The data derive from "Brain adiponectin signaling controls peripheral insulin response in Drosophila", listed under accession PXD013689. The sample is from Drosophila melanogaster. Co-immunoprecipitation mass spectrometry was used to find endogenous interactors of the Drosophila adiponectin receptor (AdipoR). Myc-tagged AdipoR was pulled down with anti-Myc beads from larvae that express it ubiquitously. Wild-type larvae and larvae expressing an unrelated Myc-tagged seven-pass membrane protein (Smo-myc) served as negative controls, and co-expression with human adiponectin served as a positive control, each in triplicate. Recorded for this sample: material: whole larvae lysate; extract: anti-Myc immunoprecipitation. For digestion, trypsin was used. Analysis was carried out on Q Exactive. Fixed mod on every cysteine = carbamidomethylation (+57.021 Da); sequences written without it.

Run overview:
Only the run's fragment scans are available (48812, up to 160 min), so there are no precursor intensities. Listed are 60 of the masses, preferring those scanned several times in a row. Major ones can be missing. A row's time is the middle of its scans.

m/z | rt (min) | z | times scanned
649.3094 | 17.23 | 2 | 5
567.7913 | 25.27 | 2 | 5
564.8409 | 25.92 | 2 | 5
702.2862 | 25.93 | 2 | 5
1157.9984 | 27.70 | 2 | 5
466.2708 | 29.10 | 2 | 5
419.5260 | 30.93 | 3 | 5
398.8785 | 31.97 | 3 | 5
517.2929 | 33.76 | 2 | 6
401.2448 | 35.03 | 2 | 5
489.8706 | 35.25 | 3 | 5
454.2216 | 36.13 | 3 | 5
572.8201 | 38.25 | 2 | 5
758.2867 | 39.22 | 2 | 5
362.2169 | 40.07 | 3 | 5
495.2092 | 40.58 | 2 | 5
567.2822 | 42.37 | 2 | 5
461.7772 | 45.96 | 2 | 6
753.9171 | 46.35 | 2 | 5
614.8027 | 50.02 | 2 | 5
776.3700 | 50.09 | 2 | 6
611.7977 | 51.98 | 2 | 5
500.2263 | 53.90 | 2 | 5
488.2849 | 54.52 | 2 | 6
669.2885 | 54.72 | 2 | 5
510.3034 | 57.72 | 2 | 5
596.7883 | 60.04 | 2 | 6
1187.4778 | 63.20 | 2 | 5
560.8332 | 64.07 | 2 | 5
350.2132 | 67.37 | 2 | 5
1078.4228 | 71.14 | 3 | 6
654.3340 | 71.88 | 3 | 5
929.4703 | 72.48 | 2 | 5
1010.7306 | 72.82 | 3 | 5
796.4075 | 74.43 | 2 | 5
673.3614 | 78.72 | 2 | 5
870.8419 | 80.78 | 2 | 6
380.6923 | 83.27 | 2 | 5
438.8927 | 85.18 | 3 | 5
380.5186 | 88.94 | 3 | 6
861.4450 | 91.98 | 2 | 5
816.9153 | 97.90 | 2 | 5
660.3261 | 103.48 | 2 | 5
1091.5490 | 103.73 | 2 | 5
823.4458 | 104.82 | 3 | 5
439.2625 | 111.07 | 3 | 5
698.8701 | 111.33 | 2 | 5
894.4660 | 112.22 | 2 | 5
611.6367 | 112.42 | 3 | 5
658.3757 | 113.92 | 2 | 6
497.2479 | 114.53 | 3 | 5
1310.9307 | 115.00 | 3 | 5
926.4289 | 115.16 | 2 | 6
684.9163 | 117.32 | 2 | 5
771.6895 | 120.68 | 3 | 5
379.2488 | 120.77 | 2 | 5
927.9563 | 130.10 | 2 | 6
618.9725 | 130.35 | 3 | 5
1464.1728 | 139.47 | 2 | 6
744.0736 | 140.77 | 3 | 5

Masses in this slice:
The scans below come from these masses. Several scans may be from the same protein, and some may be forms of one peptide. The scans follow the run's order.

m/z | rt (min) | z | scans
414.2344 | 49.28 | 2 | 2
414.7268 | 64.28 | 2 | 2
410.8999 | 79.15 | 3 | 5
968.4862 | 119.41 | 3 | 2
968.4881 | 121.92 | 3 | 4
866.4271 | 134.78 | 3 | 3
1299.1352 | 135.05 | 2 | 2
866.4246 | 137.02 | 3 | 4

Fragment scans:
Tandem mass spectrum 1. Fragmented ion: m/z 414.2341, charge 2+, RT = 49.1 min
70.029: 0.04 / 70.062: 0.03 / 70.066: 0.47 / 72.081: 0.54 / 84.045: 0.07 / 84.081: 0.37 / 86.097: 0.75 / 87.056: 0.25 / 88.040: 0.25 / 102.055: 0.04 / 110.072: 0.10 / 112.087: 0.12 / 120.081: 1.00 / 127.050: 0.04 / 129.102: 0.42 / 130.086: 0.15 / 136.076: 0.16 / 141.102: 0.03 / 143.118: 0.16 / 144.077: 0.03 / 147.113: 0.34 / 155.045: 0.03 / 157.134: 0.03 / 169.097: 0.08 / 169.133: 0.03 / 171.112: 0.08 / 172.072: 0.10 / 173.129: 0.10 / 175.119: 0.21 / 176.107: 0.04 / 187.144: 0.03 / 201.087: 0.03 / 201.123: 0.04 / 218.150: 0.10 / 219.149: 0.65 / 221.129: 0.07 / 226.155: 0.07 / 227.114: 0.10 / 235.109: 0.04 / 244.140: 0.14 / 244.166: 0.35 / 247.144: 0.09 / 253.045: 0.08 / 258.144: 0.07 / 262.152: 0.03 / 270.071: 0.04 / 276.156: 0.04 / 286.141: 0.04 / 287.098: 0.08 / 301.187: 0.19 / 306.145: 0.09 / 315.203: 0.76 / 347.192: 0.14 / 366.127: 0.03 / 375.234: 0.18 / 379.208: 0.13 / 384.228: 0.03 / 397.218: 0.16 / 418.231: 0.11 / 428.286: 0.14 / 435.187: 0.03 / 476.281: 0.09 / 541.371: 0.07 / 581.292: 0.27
Proposed peptide: NGDLLPAK, confident
Identified fragments: 70.07 [immonium P] | 84.08 [immonium K-NH3] | 86.10 [immonium L/I] | 87.06 [a1] | 88.04 [immonium D] | 129.10 [y1-H2O] | 130.09 [y1-NH3] | 144.08 [a2] | 147.11 [y1] | 155.05 [b2-NH3] | 172.07 [b2] | 201.12 [y2-NH3] | 218.15 [y2] | 270.07 [b3-NH3] | 286.14 [internal GDL] | 287.10 [b3] | 315.20 [y3] | 428.29 [y4] | 541.37 [y5]

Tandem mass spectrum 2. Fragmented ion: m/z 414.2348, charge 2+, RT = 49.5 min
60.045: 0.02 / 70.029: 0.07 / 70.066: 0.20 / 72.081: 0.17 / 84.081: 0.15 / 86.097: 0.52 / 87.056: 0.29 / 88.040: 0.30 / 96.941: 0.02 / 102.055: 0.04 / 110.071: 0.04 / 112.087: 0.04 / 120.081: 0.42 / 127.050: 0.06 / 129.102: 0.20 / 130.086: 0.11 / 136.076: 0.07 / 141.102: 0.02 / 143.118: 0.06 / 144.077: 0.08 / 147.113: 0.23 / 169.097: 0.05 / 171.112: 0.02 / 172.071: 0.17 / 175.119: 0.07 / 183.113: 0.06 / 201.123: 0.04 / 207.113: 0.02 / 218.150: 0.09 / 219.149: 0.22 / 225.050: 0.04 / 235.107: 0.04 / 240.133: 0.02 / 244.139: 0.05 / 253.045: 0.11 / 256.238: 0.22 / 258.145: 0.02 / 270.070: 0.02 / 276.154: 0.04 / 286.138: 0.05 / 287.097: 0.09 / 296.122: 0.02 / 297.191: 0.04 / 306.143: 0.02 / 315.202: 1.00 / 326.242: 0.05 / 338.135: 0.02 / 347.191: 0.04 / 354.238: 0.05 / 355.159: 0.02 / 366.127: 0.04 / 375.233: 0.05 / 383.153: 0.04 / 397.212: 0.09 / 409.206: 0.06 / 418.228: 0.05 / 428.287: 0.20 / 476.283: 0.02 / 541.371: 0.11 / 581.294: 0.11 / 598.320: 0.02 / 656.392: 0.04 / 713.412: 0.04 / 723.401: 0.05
The same precursor as scan 1 and at about the same time. The peaks in common include scan 1's b2, b3, y1, y2, y3, y4 and y5.
Proposed peptide: NGDLLPAK, confident
Identified fragments: 70.07 [immonium P] | 84.08 [immonium K-NH3] | 86.10 [immonium L/I] | 87.06 [a1] | 88.04 [immonium D] | 129.10 [y1-H2O] | 130.09 [y1-NH3] | 141.10 [internal PA-CO] | 144.08 [a2] | 147.11 [y1] | 169.10 [internal PA] | 172.07 [b2] | 201.12 [y2-NH3] | 218.15 [y2] | 270.07 [b3-NH3] | 286.14 [internal GDL] | 287.10 [b3] | 297.19 [y3-H2O] | 315.20 [y3] | 383.15 [b4-NH3] | 428.29 [y4] | 541.37 [y5] | 656.39 [y6] | 713.41 [y7]

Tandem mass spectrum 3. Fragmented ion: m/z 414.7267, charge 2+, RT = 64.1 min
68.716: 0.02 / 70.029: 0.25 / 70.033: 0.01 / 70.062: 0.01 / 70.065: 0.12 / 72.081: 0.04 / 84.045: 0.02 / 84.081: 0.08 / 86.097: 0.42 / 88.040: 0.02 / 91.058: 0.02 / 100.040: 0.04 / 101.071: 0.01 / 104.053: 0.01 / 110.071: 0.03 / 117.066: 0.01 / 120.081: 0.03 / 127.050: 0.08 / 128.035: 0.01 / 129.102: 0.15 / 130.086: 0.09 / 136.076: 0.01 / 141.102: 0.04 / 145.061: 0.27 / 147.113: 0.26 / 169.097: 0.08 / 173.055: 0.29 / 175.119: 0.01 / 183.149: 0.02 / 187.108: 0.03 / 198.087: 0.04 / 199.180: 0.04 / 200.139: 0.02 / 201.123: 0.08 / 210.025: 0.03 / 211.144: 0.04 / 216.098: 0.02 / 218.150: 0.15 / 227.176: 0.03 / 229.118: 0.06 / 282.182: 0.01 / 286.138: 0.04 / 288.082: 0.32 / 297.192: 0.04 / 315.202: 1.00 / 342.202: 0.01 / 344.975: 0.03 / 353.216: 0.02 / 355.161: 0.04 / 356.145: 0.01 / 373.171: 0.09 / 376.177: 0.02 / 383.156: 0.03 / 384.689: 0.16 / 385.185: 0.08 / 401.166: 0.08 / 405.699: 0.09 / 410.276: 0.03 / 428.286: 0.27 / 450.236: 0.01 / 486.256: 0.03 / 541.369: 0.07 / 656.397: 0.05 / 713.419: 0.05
Relative to scan 2, this peptide measures about 0.98 Da heavier. Shared peaks include that scan's y1, y2, y3, y4, y5, y6 and y7. Moved by the same mass: scan 2's b2 to 173.06, b3 to 288.08.
Proposed peptide: N[Deamidated]GDLLPAK, confident
Identified fragments: 70.07 [immonium P] | 84.08 [immonium K-NH3] | 86.10 [immonium L/I] | 88.04 [a1] | 129.10 [y1-H2O] | 130.09 [y1-NH3] | 141.10 [internal PA-CO] | 145.06 [a2] | 147.11 [y1] | 169.10 [internal PA] | 173.06 [b2] | 183.15 [internal LP-CO] | 199.18 [internal LL-CO] | 200.14 [y2-H2O] | 201.12 [y2-NH3] | 211.14 [internal LP] | 218.15 [y2] | 227.18 [internal LL] | 229.12 [internal DL] | 282.18 [internal LPA] | 286.14 [internal GDL] | 288.08 [b3] | 297.19 [y3-H2O] | 315.20 [y3] | 342.20 [internal DLL] | 373.17 [a4] | 383.16 [b4-H2O] | 401.17 [b4] | 410.28 [y4-H2O] | 428.29 [y4] | 541.37 [y5] | 656.40 [y6] | 713.42 [y7]

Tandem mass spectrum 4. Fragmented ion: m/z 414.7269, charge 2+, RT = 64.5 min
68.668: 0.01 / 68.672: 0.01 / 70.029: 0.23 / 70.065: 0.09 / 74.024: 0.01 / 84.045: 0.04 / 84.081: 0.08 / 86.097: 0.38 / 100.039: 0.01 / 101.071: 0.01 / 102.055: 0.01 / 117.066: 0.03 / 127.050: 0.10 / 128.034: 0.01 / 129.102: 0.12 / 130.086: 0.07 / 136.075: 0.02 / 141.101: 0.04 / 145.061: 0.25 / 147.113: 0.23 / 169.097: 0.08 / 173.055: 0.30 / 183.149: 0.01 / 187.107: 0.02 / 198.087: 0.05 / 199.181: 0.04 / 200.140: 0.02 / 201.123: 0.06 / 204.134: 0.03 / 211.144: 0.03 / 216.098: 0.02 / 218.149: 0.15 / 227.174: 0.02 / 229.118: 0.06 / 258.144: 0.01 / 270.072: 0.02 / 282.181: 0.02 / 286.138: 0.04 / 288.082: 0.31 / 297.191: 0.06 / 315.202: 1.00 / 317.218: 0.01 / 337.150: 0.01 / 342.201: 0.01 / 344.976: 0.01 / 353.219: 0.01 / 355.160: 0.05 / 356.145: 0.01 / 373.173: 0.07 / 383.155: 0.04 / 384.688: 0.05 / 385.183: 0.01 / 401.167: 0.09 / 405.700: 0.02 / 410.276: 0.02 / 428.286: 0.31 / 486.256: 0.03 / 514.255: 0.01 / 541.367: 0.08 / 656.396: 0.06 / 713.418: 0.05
Same precursor as scan 3 and at about the same time. Recurring here: that scan's b4, y1, y2, y3, y4, y5, y6 and y7.
Proposed peptide: N[Deamidated]GDLLPAK, confident
Identified fragments: 70.07 [immonium P] | 84.08 [immonium K-NH3] | 86.10 [immonium L/I] | 129.10 [y1-H2O] | 130.09 [y1-NH3] | 141.10 [internal PA-CO] | 145.06 [a2] | 147.11 [y1] | 169.10 [internal PA] | 173.06 [b2] | 183.15 [internal LP-CO] | 199.18 [internal LL-CO] | 200.14 [y2-H2O] | 201.12 [y2-NH3] | 211.14 [internal LP] | 218.15 [y2] | 227.17 [internal LL] | 229.12 [internal DL] | 270.07 [b3-H2O] | 282.18 [internal LPA] | 286.14 [internal GDL] | 288.08 [b3] | 297.19 [y3-H2O] | 315.20 [y3] | 342.20 [internal DLL] | 373.17 [a4] | 383.16 [b4-H2O] | 401.17 [b4] | 410.28 [y4-H2O] | 428.29 [y4] | 486.26 [a5] | 514.26 [b5] | 541.37 [y5] | 656.40 [y6] | 713.42 [y7]

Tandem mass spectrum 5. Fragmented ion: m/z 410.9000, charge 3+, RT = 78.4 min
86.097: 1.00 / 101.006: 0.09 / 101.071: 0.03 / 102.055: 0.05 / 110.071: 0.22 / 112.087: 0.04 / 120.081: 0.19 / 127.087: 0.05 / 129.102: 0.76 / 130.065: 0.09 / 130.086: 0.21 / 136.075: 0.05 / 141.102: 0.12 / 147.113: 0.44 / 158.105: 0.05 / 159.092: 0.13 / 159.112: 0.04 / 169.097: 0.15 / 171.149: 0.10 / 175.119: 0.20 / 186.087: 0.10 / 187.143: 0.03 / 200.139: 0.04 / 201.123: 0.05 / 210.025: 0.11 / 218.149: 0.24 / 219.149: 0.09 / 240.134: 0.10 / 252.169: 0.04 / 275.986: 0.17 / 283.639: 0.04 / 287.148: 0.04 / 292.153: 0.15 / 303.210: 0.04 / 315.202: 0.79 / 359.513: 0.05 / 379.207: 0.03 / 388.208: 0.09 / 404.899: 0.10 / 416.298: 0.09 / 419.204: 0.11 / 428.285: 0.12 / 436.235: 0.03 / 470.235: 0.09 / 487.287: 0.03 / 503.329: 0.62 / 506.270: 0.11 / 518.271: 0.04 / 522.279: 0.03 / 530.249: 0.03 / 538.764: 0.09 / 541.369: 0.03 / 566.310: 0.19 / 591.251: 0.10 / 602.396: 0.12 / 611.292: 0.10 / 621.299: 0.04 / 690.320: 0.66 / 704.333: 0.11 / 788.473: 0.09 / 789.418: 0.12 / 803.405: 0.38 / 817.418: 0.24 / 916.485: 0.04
Relative to scan 4, the neutral mass is about 402.24 Da heavier. Recurring here: scan 4's y1, y2, y3, y4 and y5. Moved by the same mass: scan 4's b3 to 690.32 (b6 here), b4 to 803.41 (b7 here), b5 to 916.49 (b8 here).
Proposed peptide: VFRN[Deamidated]GDLLPAK, confident
Identified fragments: 86.10 [immonium L/I] | 112.09 [immonium R-NH3] | 120.08 [immonium F] | 129.10 [y1-H2O] | 130.09 [y1-NH3] | 141.10 [internal PA-CO] | 147.11 [y1] | 158.11 [y3^2+] | 169.10 [internal PA] | 200.14 [y2-H2O] | 201.12 [y2-NH3] | 218.15 [y2] | 219.15 [a2] | 315.20 [y3] | 404.90 [prec-H2O^3+] | 419.20 [internal FRN[Deamidated]] | 428.29 [y4] | 518.27 [b4] | 541.37 [y5] | 566.31 [y10^2+] | 690.32 [b6] | 803.41 [b7] | 916.49 [b8]

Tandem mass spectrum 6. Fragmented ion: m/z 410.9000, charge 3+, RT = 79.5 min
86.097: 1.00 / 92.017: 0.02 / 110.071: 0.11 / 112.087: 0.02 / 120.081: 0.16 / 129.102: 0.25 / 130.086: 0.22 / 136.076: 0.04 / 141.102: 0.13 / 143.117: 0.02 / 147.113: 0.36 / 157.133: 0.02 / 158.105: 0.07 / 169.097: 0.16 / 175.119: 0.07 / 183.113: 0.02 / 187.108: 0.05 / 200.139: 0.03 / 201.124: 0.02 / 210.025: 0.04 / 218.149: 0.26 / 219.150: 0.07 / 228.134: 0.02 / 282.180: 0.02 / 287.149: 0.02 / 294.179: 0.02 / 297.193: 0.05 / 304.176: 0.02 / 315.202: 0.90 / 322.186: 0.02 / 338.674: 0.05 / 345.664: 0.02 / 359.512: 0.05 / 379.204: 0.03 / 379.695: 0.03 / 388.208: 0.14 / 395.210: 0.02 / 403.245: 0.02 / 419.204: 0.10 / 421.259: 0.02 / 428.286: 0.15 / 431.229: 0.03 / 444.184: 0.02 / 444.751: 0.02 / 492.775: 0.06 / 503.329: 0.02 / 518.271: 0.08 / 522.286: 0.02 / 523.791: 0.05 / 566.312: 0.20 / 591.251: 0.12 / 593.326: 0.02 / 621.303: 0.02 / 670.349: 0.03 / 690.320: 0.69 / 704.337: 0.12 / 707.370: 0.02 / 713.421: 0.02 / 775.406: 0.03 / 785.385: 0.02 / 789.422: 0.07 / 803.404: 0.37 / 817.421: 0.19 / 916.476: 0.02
Same precursor as scan 5. Recurring here: scan 5's b6, b7, y1, y2, y3, y3^2+, y4 and y10^2+.
Proposed peptide: VFRN[Deamidated]GDLLPAK, confident
Identified fragments: 86.10 [immonium L/I] | 112.09 [immonium R-NH3] | 120.08 [immonium F] | 129.10 [y1-H2O] | 130.09 [y1-NH3] | 141.10 [internal PA-CO] | 147.11 [y1] | 158.11 [y3^2+] | 169.10 [internal PA] | 200.14 [y2-H2O] | 201.12 [y2-NH3] | 218.15 [y2] | 219.15 [a2] | 282.18 [internal LPA] | 297.19 [y3-H2O] | 304.18 [internal FR] | 315.20 [y3] | 345.66 [b6^2+] | 403.25 [b3] | 419.20 [internal FRN[Deamidated]] | 428.29 [y4] | 444.18 [internal RN[Deamidated]GD] | 492.78 [y9^2+] | 518.27 [b4] | 566.31 [y10^2+] | 690.32 [b6] | 713.42 [y7] | 775.41 [a7] | 803.40 [b7]

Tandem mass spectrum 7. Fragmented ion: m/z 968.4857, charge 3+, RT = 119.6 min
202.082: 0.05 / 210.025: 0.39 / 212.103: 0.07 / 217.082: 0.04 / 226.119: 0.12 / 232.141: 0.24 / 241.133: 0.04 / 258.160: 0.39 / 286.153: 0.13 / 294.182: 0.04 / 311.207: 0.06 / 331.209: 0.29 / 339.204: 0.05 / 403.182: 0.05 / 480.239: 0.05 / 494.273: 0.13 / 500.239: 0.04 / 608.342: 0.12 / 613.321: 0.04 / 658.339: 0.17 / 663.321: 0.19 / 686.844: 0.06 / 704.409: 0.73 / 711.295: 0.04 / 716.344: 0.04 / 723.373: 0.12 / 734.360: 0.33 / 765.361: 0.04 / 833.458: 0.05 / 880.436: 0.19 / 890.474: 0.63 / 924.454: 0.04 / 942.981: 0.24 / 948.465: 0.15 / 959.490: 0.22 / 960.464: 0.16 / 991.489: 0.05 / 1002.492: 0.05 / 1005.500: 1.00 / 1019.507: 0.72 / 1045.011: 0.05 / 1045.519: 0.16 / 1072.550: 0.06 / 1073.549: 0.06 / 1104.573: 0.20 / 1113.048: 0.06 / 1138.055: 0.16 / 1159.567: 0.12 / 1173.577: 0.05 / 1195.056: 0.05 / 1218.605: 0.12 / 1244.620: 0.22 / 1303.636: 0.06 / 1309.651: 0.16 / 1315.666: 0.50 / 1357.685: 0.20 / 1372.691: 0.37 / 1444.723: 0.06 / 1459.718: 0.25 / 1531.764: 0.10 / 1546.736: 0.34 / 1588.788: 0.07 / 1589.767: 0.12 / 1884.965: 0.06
Proposed peptide: WVPASHGNVAPGALSSGPNVDGEPLYVGR, confident
Identified fragments: 212.10 [internal PN] | 226.12 [internal APG] | 232.14 [y2] | 258.16 [a2] | 286.15 [b2] | 331.21 [y3] | 339.20 [internal PGAL] | 494.27 [y4] | 658.34 [y12^2+] | 686.84 [y13^2+] | 704.41 [y6] | 765.36 [y15-NH3^2+] | 833.46 [y7] | 890.47 [y8] | 942.98 [y19^2+] | 948.47 [b9] | 1002.49 [b10-NH3] | 1005.50 [y9] | 1019.51 [b10] | 1104.57 [y10] | 1173.58 [b12] | 1218.61 [y11] | 1244.62 [b13] | 1309.65 [y27^2+] | 1315.67 [y12] | 1357.69 [b14] | 1372.69 [y13] | 1444.72 [b15] | 1459.72 [y14] | 1531.76 [b16] | 1546.74 [y15] | 1588.79 [b17] | 1884.97 [y19]

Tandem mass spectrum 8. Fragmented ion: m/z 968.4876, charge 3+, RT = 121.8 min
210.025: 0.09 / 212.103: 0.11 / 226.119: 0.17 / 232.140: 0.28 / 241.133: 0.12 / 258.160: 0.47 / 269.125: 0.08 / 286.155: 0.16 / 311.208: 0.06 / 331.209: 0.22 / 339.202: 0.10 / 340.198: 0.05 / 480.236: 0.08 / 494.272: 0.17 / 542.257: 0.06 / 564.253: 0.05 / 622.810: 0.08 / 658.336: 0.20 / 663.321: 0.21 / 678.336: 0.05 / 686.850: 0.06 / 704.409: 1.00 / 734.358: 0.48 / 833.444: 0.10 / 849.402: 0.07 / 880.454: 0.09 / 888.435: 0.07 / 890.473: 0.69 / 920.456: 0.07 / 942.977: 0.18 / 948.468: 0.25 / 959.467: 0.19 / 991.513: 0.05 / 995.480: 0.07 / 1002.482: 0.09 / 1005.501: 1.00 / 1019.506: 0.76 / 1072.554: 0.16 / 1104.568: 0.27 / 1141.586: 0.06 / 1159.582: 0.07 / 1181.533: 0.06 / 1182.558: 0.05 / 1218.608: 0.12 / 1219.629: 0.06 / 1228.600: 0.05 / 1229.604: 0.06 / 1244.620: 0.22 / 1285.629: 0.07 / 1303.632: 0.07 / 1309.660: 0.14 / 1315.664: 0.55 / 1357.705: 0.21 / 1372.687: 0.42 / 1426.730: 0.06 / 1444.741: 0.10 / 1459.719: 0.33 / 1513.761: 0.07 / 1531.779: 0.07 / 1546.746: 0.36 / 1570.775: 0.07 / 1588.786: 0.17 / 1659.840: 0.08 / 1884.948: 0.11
Same precursor as scan 7, but 2 min later. Recurring here: scan 7's y12^2+, y13, y13^2+, y14, y15, y19, y19^2+ and y27^2+.
Proposed peptide: WVPASHGNVAPGALSSGPNVDGEPLYVGR, confident
Identified fragments: 212.10 [internal PN] | 226.12 [internal APG] | 232.14 [y2] | 258.16 [a2] | 269.13 [internal GPN] | 286.16 [b2] | 331.21 [y3] | 339.20 [internal PGAL] | 494.27 [y4] | 564.25 [internal PASHGN] | 622.81 [b13^2+] | 658.34 [y12^2+] | 678.34 [b6] | 686.85 [y13^2+] | 704.41 [y6] | 833.44 [y7] | 849.40 [b8] | 890.47 [y8] | 942.98 [y19^2+] | 948.47 [b9] | 991.51 [a10] | 1002.48 [b10-NH3] | 1005.50 [y9] | 1019.51 [b10] | 1104.57 [y10] | 1218.61 [y11] | 1244.62 [b13] | 1309.66 [y27^2+] | 1315.66 [y12] | 1357.71 [b14] | 1372.69 [y13] | 1426.73 [b15-H2O] | 1444.74 [b15] | 1459.72 [y14] | 1513.76 [b16-H2O] | 1531.78 [b16] | 1546.75 [y15] | 1570.78 [b17-H2O] | 1588.79 [b17] | 1659.84 [y16] | 1884.95 [y19]

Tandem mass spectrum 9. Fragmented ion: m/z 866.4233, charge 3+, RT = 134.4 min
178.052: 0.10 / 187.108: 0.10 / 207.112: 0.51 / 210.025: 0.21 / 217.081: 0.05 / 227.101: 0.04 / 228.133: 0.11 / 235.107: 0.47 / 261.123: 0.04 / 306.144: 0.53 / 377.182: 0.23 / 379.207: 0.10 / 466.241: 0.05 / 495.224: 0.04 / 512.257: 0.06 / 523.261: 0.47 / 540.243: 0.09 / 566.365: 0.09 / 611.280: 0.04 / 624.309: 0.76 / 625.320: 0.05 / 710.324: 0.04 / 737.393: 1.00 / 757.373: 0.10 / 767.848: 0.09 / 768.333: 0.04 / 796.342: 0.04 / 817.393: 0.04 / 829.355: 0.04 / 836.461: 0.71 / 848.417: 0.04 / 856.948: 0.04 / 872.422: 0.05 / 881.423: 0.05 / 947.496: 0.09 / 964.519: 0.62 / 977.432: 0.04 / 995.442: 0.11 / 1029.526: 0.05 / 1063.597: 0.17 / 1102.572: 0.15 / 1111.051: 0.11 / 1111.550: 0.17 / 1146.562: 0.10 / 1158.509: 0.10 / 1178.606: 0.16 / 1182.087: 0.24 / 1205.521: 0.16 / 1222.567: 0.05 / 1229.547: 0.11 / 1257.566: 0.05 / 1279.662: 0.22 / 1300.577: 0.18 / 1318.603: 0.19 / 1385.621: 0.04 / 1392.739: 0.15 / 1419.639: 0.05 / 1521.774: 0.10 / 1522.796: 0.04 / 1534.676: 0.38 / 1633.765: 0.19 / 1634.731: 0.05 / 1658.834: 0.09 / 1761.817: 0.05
Proposed peptide: AYAAYAQAEHELTDVQVLTGSGFR, confident
Identified fragments: 207.11 [a2] | 217.08 [internal TD] | 228.13 [internal VQ] | 235.11 [b2] | 306.14 [b3] | 377.18 [b4] | 379.21 [y3] | 466.24 [y4] | 523.26 [y5] | 540.24 [b5] | 611.28 [b6] | 624.31 [y6] | 710.32 [b13^2+] | 737.39 [y7] | 767.85 [b14^2+] | 836.46 [y8] | 947.50 [y9-NH3] | 964.52 [y9] | 1029.53 [y19^2+] | 1063.60 [y10] | 1111.05 [y20^2+] | 1111.55 [y20^2+ iso1] | 1146.56 [y21^2+] | 1178.61 [y11] | 1182.09 [y22^2+] | 1205.52 [b11] | 1279.66 [y12] | 1300.58 [b12-H2O] | 1318.60 [b12] | 1392.74 [y13] | 1419.64 [b13] | 1521.77 [y14] | 1534.68 [b14] | 1633.77 [b15] | 1658.83 [y15] | 1761.82 [b16]

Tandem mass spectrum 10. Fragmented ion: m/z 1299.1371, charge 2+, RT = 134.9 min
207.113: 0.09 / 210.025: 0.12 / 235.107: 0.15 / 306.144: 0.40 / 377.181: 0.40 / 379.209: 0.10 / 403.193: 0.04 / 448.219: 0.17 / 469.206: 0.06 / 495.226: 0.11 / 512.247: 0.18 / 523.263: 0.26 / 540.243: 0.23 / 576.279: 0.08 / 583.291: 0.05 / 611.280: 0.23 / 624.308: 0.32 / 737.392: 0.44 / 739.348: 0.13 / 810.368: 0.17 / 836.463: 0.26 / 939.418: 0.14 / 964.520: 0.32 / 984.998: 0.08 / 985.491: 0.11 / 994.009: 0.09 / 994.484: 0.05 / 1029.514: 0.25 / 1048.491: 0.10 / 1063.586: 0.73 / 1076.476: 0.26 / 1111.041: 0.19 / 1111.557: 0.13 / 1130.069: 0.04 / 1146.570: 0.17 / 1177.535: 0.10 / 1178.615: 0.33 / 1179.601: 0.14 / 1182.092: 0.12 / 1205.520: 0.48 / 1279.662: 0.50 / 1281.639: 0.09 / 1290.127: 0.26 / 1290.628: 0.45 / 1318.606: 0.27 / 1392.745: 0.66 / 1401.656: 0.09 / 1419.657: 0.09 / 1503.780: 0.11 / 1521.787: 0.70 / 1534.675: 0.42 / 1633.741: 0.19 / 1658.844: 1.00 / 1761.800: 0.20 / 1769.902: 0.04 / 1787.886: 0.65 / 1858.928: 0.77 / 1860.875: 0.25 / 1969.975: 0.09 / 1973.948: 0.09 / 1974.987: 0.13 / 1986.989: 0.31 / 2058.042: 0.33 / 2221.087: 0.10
Same neutral mass as scan 9, at another charge and at about the same time. The peaks in common include scan 9's y12, y13, y14, y15, y19^2+, y20^2+, y21^2+ and y22^2+.
Proposed peptide: AYAAYAQAEHELTDVQVLTGSGFR, confident
Identified fragments: 207.11 [a2] | 235.11 [b2] | 306.14 [b3] | 377.18 [b4] | 379.21 [y3] | 469.21 [internal YAAY] | 512.25 [a5] | 523.26 [y5] | 540.24 [b5] | 611.28 [b6] | 624.31 [y6] | 737.39 [y7] | 739.35 [b7] | 810.37 [b8] | 836.46 [y8] | 939.42 [b9] | 964.52 [y9] | 985.00 [y18-H2O^2+] | 985.49 [y18-NH3^2+] | 1029.51 [y19^2+] | 1063.59 [y10] | 1076.48 [b10] | 1111.04 [y20^2+] | 1146.57 [y21^2+] | 1178.62 [y11] | 1182.09 [y22^2+] | 1205.52 [b11] | 1279.66 [y12] | 1290.13 [prec-H2O^2+] | 1290.63 [prec-NH3^2+] | 1318.61 [b12] | 1392.75 [y13] | 1401.66 [b13-H2O] | 1419.66 [b13] | 1503.78 [y14-H2O] | 1521.79 [y14] | 1534.68 [b14] | 1633.74 [b15] | 1658.84 [y15] | 1761.80 [b16] | 1787.89 [y16] | 1858.93 [y17] | 1860.88 [b17] | 1969.98 [y18-NH3] | 1973.95 [b18] | 1986.99 [y18] | 2058.04 [y19] | 2221.09 [y20]

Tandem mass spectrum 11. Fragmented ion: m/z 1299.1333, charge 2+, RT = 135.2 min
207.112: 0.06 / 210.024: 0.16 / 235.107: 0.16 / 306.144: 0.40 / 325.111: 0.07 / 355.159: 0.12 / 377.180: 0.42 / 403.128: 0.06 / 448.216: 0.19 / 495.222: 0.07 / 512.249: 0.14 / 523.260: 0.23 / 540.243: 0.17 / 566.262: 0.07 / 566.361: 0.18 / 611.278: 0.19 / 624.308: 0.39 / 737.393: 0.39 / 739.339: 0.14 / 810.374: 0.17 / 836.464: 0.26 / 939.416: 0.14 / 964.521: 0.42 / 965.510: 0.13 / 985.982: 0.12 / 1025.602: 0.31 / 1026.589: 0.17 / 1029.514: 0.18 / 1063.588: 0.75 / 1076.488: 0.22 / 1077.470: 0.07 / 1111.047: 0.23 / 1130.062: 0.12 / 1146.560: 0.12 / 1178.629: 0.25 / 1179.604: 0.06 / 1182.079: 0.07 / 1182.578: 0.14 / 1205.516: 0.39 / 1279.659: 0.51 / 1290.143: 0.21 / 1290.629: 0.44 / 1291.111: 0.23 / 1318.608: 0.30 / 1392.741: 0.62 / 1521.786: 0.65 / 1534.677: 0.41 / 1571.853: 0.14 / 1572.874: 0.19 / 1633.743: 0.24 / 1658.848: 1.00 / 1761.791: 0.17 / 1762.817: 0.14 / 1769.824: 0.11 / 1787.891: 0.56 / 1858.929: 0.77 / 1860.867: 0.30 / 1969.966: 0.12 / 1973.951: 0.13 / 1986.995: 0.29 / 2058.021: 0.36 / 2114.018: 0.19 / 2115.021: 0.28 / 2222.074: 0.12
The same neutral mass as scan 9, at another charge. The peaks in common include that scan's y12, y13, y14, y15, y19^2+, y20^2+, y21^2+ and y22^2+.
Proposed peptide: AYAAYAQAEHELTDVQVLTGSGFR, confident
Identified fragments: 207.11 [a2] | 235.11 [b2] | 306.14 [b3] | 377.18 [b4] | 512.25 [a5] | 523.26 [y5] | 540.24 [b5] | 611.28 [b6] | 624.31 [y6] | 737.39 [y7] | 739.34 [b7] | 810.37 [b8] | 836.46 [y8] | 939.42 [b9] | 964.52 [y9] | 1029.51 [y19^2+] | 1063.59 [y10] | 1076.49 [b10] | 1111.05 [y20^2+] | 1146.56 [y21^2+] | 1182.08 [y22^2+] | 1182.58 [y22^2+ iso1] | 1205.52 [b11] | 1279.66 [y12] | 1290.63 [prec-NH3^2+] | 1318.61 [b12] | 1392.74 [y13] | 1521.79 [y14] | 1534.68 [b14] | 1633.74 [b15] | 1658.85 [y15] | 1761.79 [b16] | 1787.89 [y16] | 1858.93 [y17] | 1860.87 [b17] | 1969.97 [y18-NH3] | 1973.95 [b18] | 1987.00 [y18] | 2058.02 [y19] | 2114.02 [b20-H2O] | 2115.02 [b20-H2O iso1]

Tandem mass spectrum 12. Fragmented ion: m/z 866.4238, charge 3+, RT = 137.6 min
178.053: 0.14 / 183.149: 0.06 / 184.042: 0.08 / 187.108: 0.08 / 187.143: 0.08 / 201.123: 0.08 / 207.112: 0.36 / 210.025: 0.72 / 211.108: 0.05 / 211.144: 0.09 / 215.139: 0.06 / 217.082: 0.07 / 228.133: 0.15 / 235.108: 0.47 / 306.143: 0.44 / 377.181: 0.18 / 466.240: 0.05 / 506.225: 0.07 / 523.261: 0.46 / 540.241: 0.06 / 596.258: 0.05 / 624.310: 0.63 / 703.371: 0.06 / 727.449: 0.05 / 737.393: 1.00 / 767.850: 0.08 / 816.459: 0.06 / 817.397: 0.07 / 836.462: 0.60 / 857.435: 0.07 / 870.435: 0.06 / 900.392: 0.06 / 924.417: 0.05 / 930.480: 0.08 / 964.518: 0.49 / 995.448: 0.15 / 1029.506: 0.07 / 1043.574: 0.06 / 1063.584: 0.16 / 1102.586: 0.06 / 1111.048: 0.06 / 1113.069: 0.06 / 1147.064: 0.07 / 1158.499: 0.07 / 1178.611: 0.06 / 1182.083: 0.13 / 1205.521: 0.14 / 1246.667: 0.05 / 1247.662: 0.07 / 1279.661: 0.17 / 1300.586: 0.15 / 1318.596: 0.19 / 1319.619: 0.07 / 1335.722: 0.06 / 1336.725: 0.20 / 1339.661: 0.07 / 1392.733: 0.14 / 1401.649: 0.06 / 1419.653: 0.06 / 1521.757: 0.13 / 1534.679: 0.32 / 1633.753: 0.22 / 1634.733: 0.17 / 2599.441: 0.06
The same precursor as scan 9, but 3 min later. Recurring here: that scan's y9, y10, y11, y12, y13, y19^2+, y20^2+ and y22^2+.
Proposed peptide: AYAAYAQAEHELTDVQVLTGSGFR, confident
Identified fragments: 187.14 [internal LT-CO] | 207.11 [a2] | 215.14 [internal LT] | 217.08 [internal TD] | 228.13 [internal VQ] | 235.11 [b2] | 306.14 [b3] | 377.18 [b4] | 466.24 [y4] | 523.26 [y5] | 540.24 [b5] | 624.31 [y6] | 737.39 [y7] | 767.85 [b14^2+] | 836.46 [y8] | 964.52 [y9] | 1029.51 [y19^2+] | 1063.58 [y10] | 1111.05 [y20^2+] | 1178.61 [y11] | 1182.08 [y22^2+] | 1205.52 [b11] | 1279.66 [y12] | 1300.59 [b12-H2O] | 1318.60 [b12] | 1392.73 [y13] | 1401.65 [b13-H2O] | 1419.65 [b13] | 1534.68 [b14] | 1633.75 [b15]

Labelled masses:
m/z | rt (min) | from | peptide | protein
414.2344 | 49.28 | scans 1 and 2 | NGDLLPAK | LP03183p (D9PTS0)
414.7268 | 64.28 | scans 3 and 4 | N[Deamidated]GDLLPAK | LP03183p (D9PTS0)
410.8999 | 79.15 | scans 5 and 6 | VFRN[Deamidated]GDLLPAK | LP03183p (D9PTS0)
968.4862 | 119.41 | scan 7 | WVPASHGNVAPGALSSGPNVDGEPLYVGR | LP03183p (D9PTS0)
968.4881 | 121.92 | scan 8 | WVPASHGNVAPGALSSGPNVDGEPLYVGR | LP03183p (D9PTS0)
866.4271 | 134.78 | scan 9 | AYAAYAQAEHELTDVQVLTGSGFR | LP03183p (D9PTS0)
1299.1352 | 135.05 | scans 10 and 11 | AYAAYAQAEHELTDVQVLTGSGFR | LP03183p (D9PTS0)
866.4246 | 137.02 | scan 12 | AYAAYAQAEHELTDVQVLTGSGFR | LP03183p (D9PTS0)

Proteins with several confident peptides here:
- Scans 1, 2, 3, 4, 5, 6, 7, 8, 9, 10, 11 and 12: 4 peptides of LP03183p (CG32633-RA, D9PTS0). These scans cover residues 181-191 and 199-251 of its 290 residues.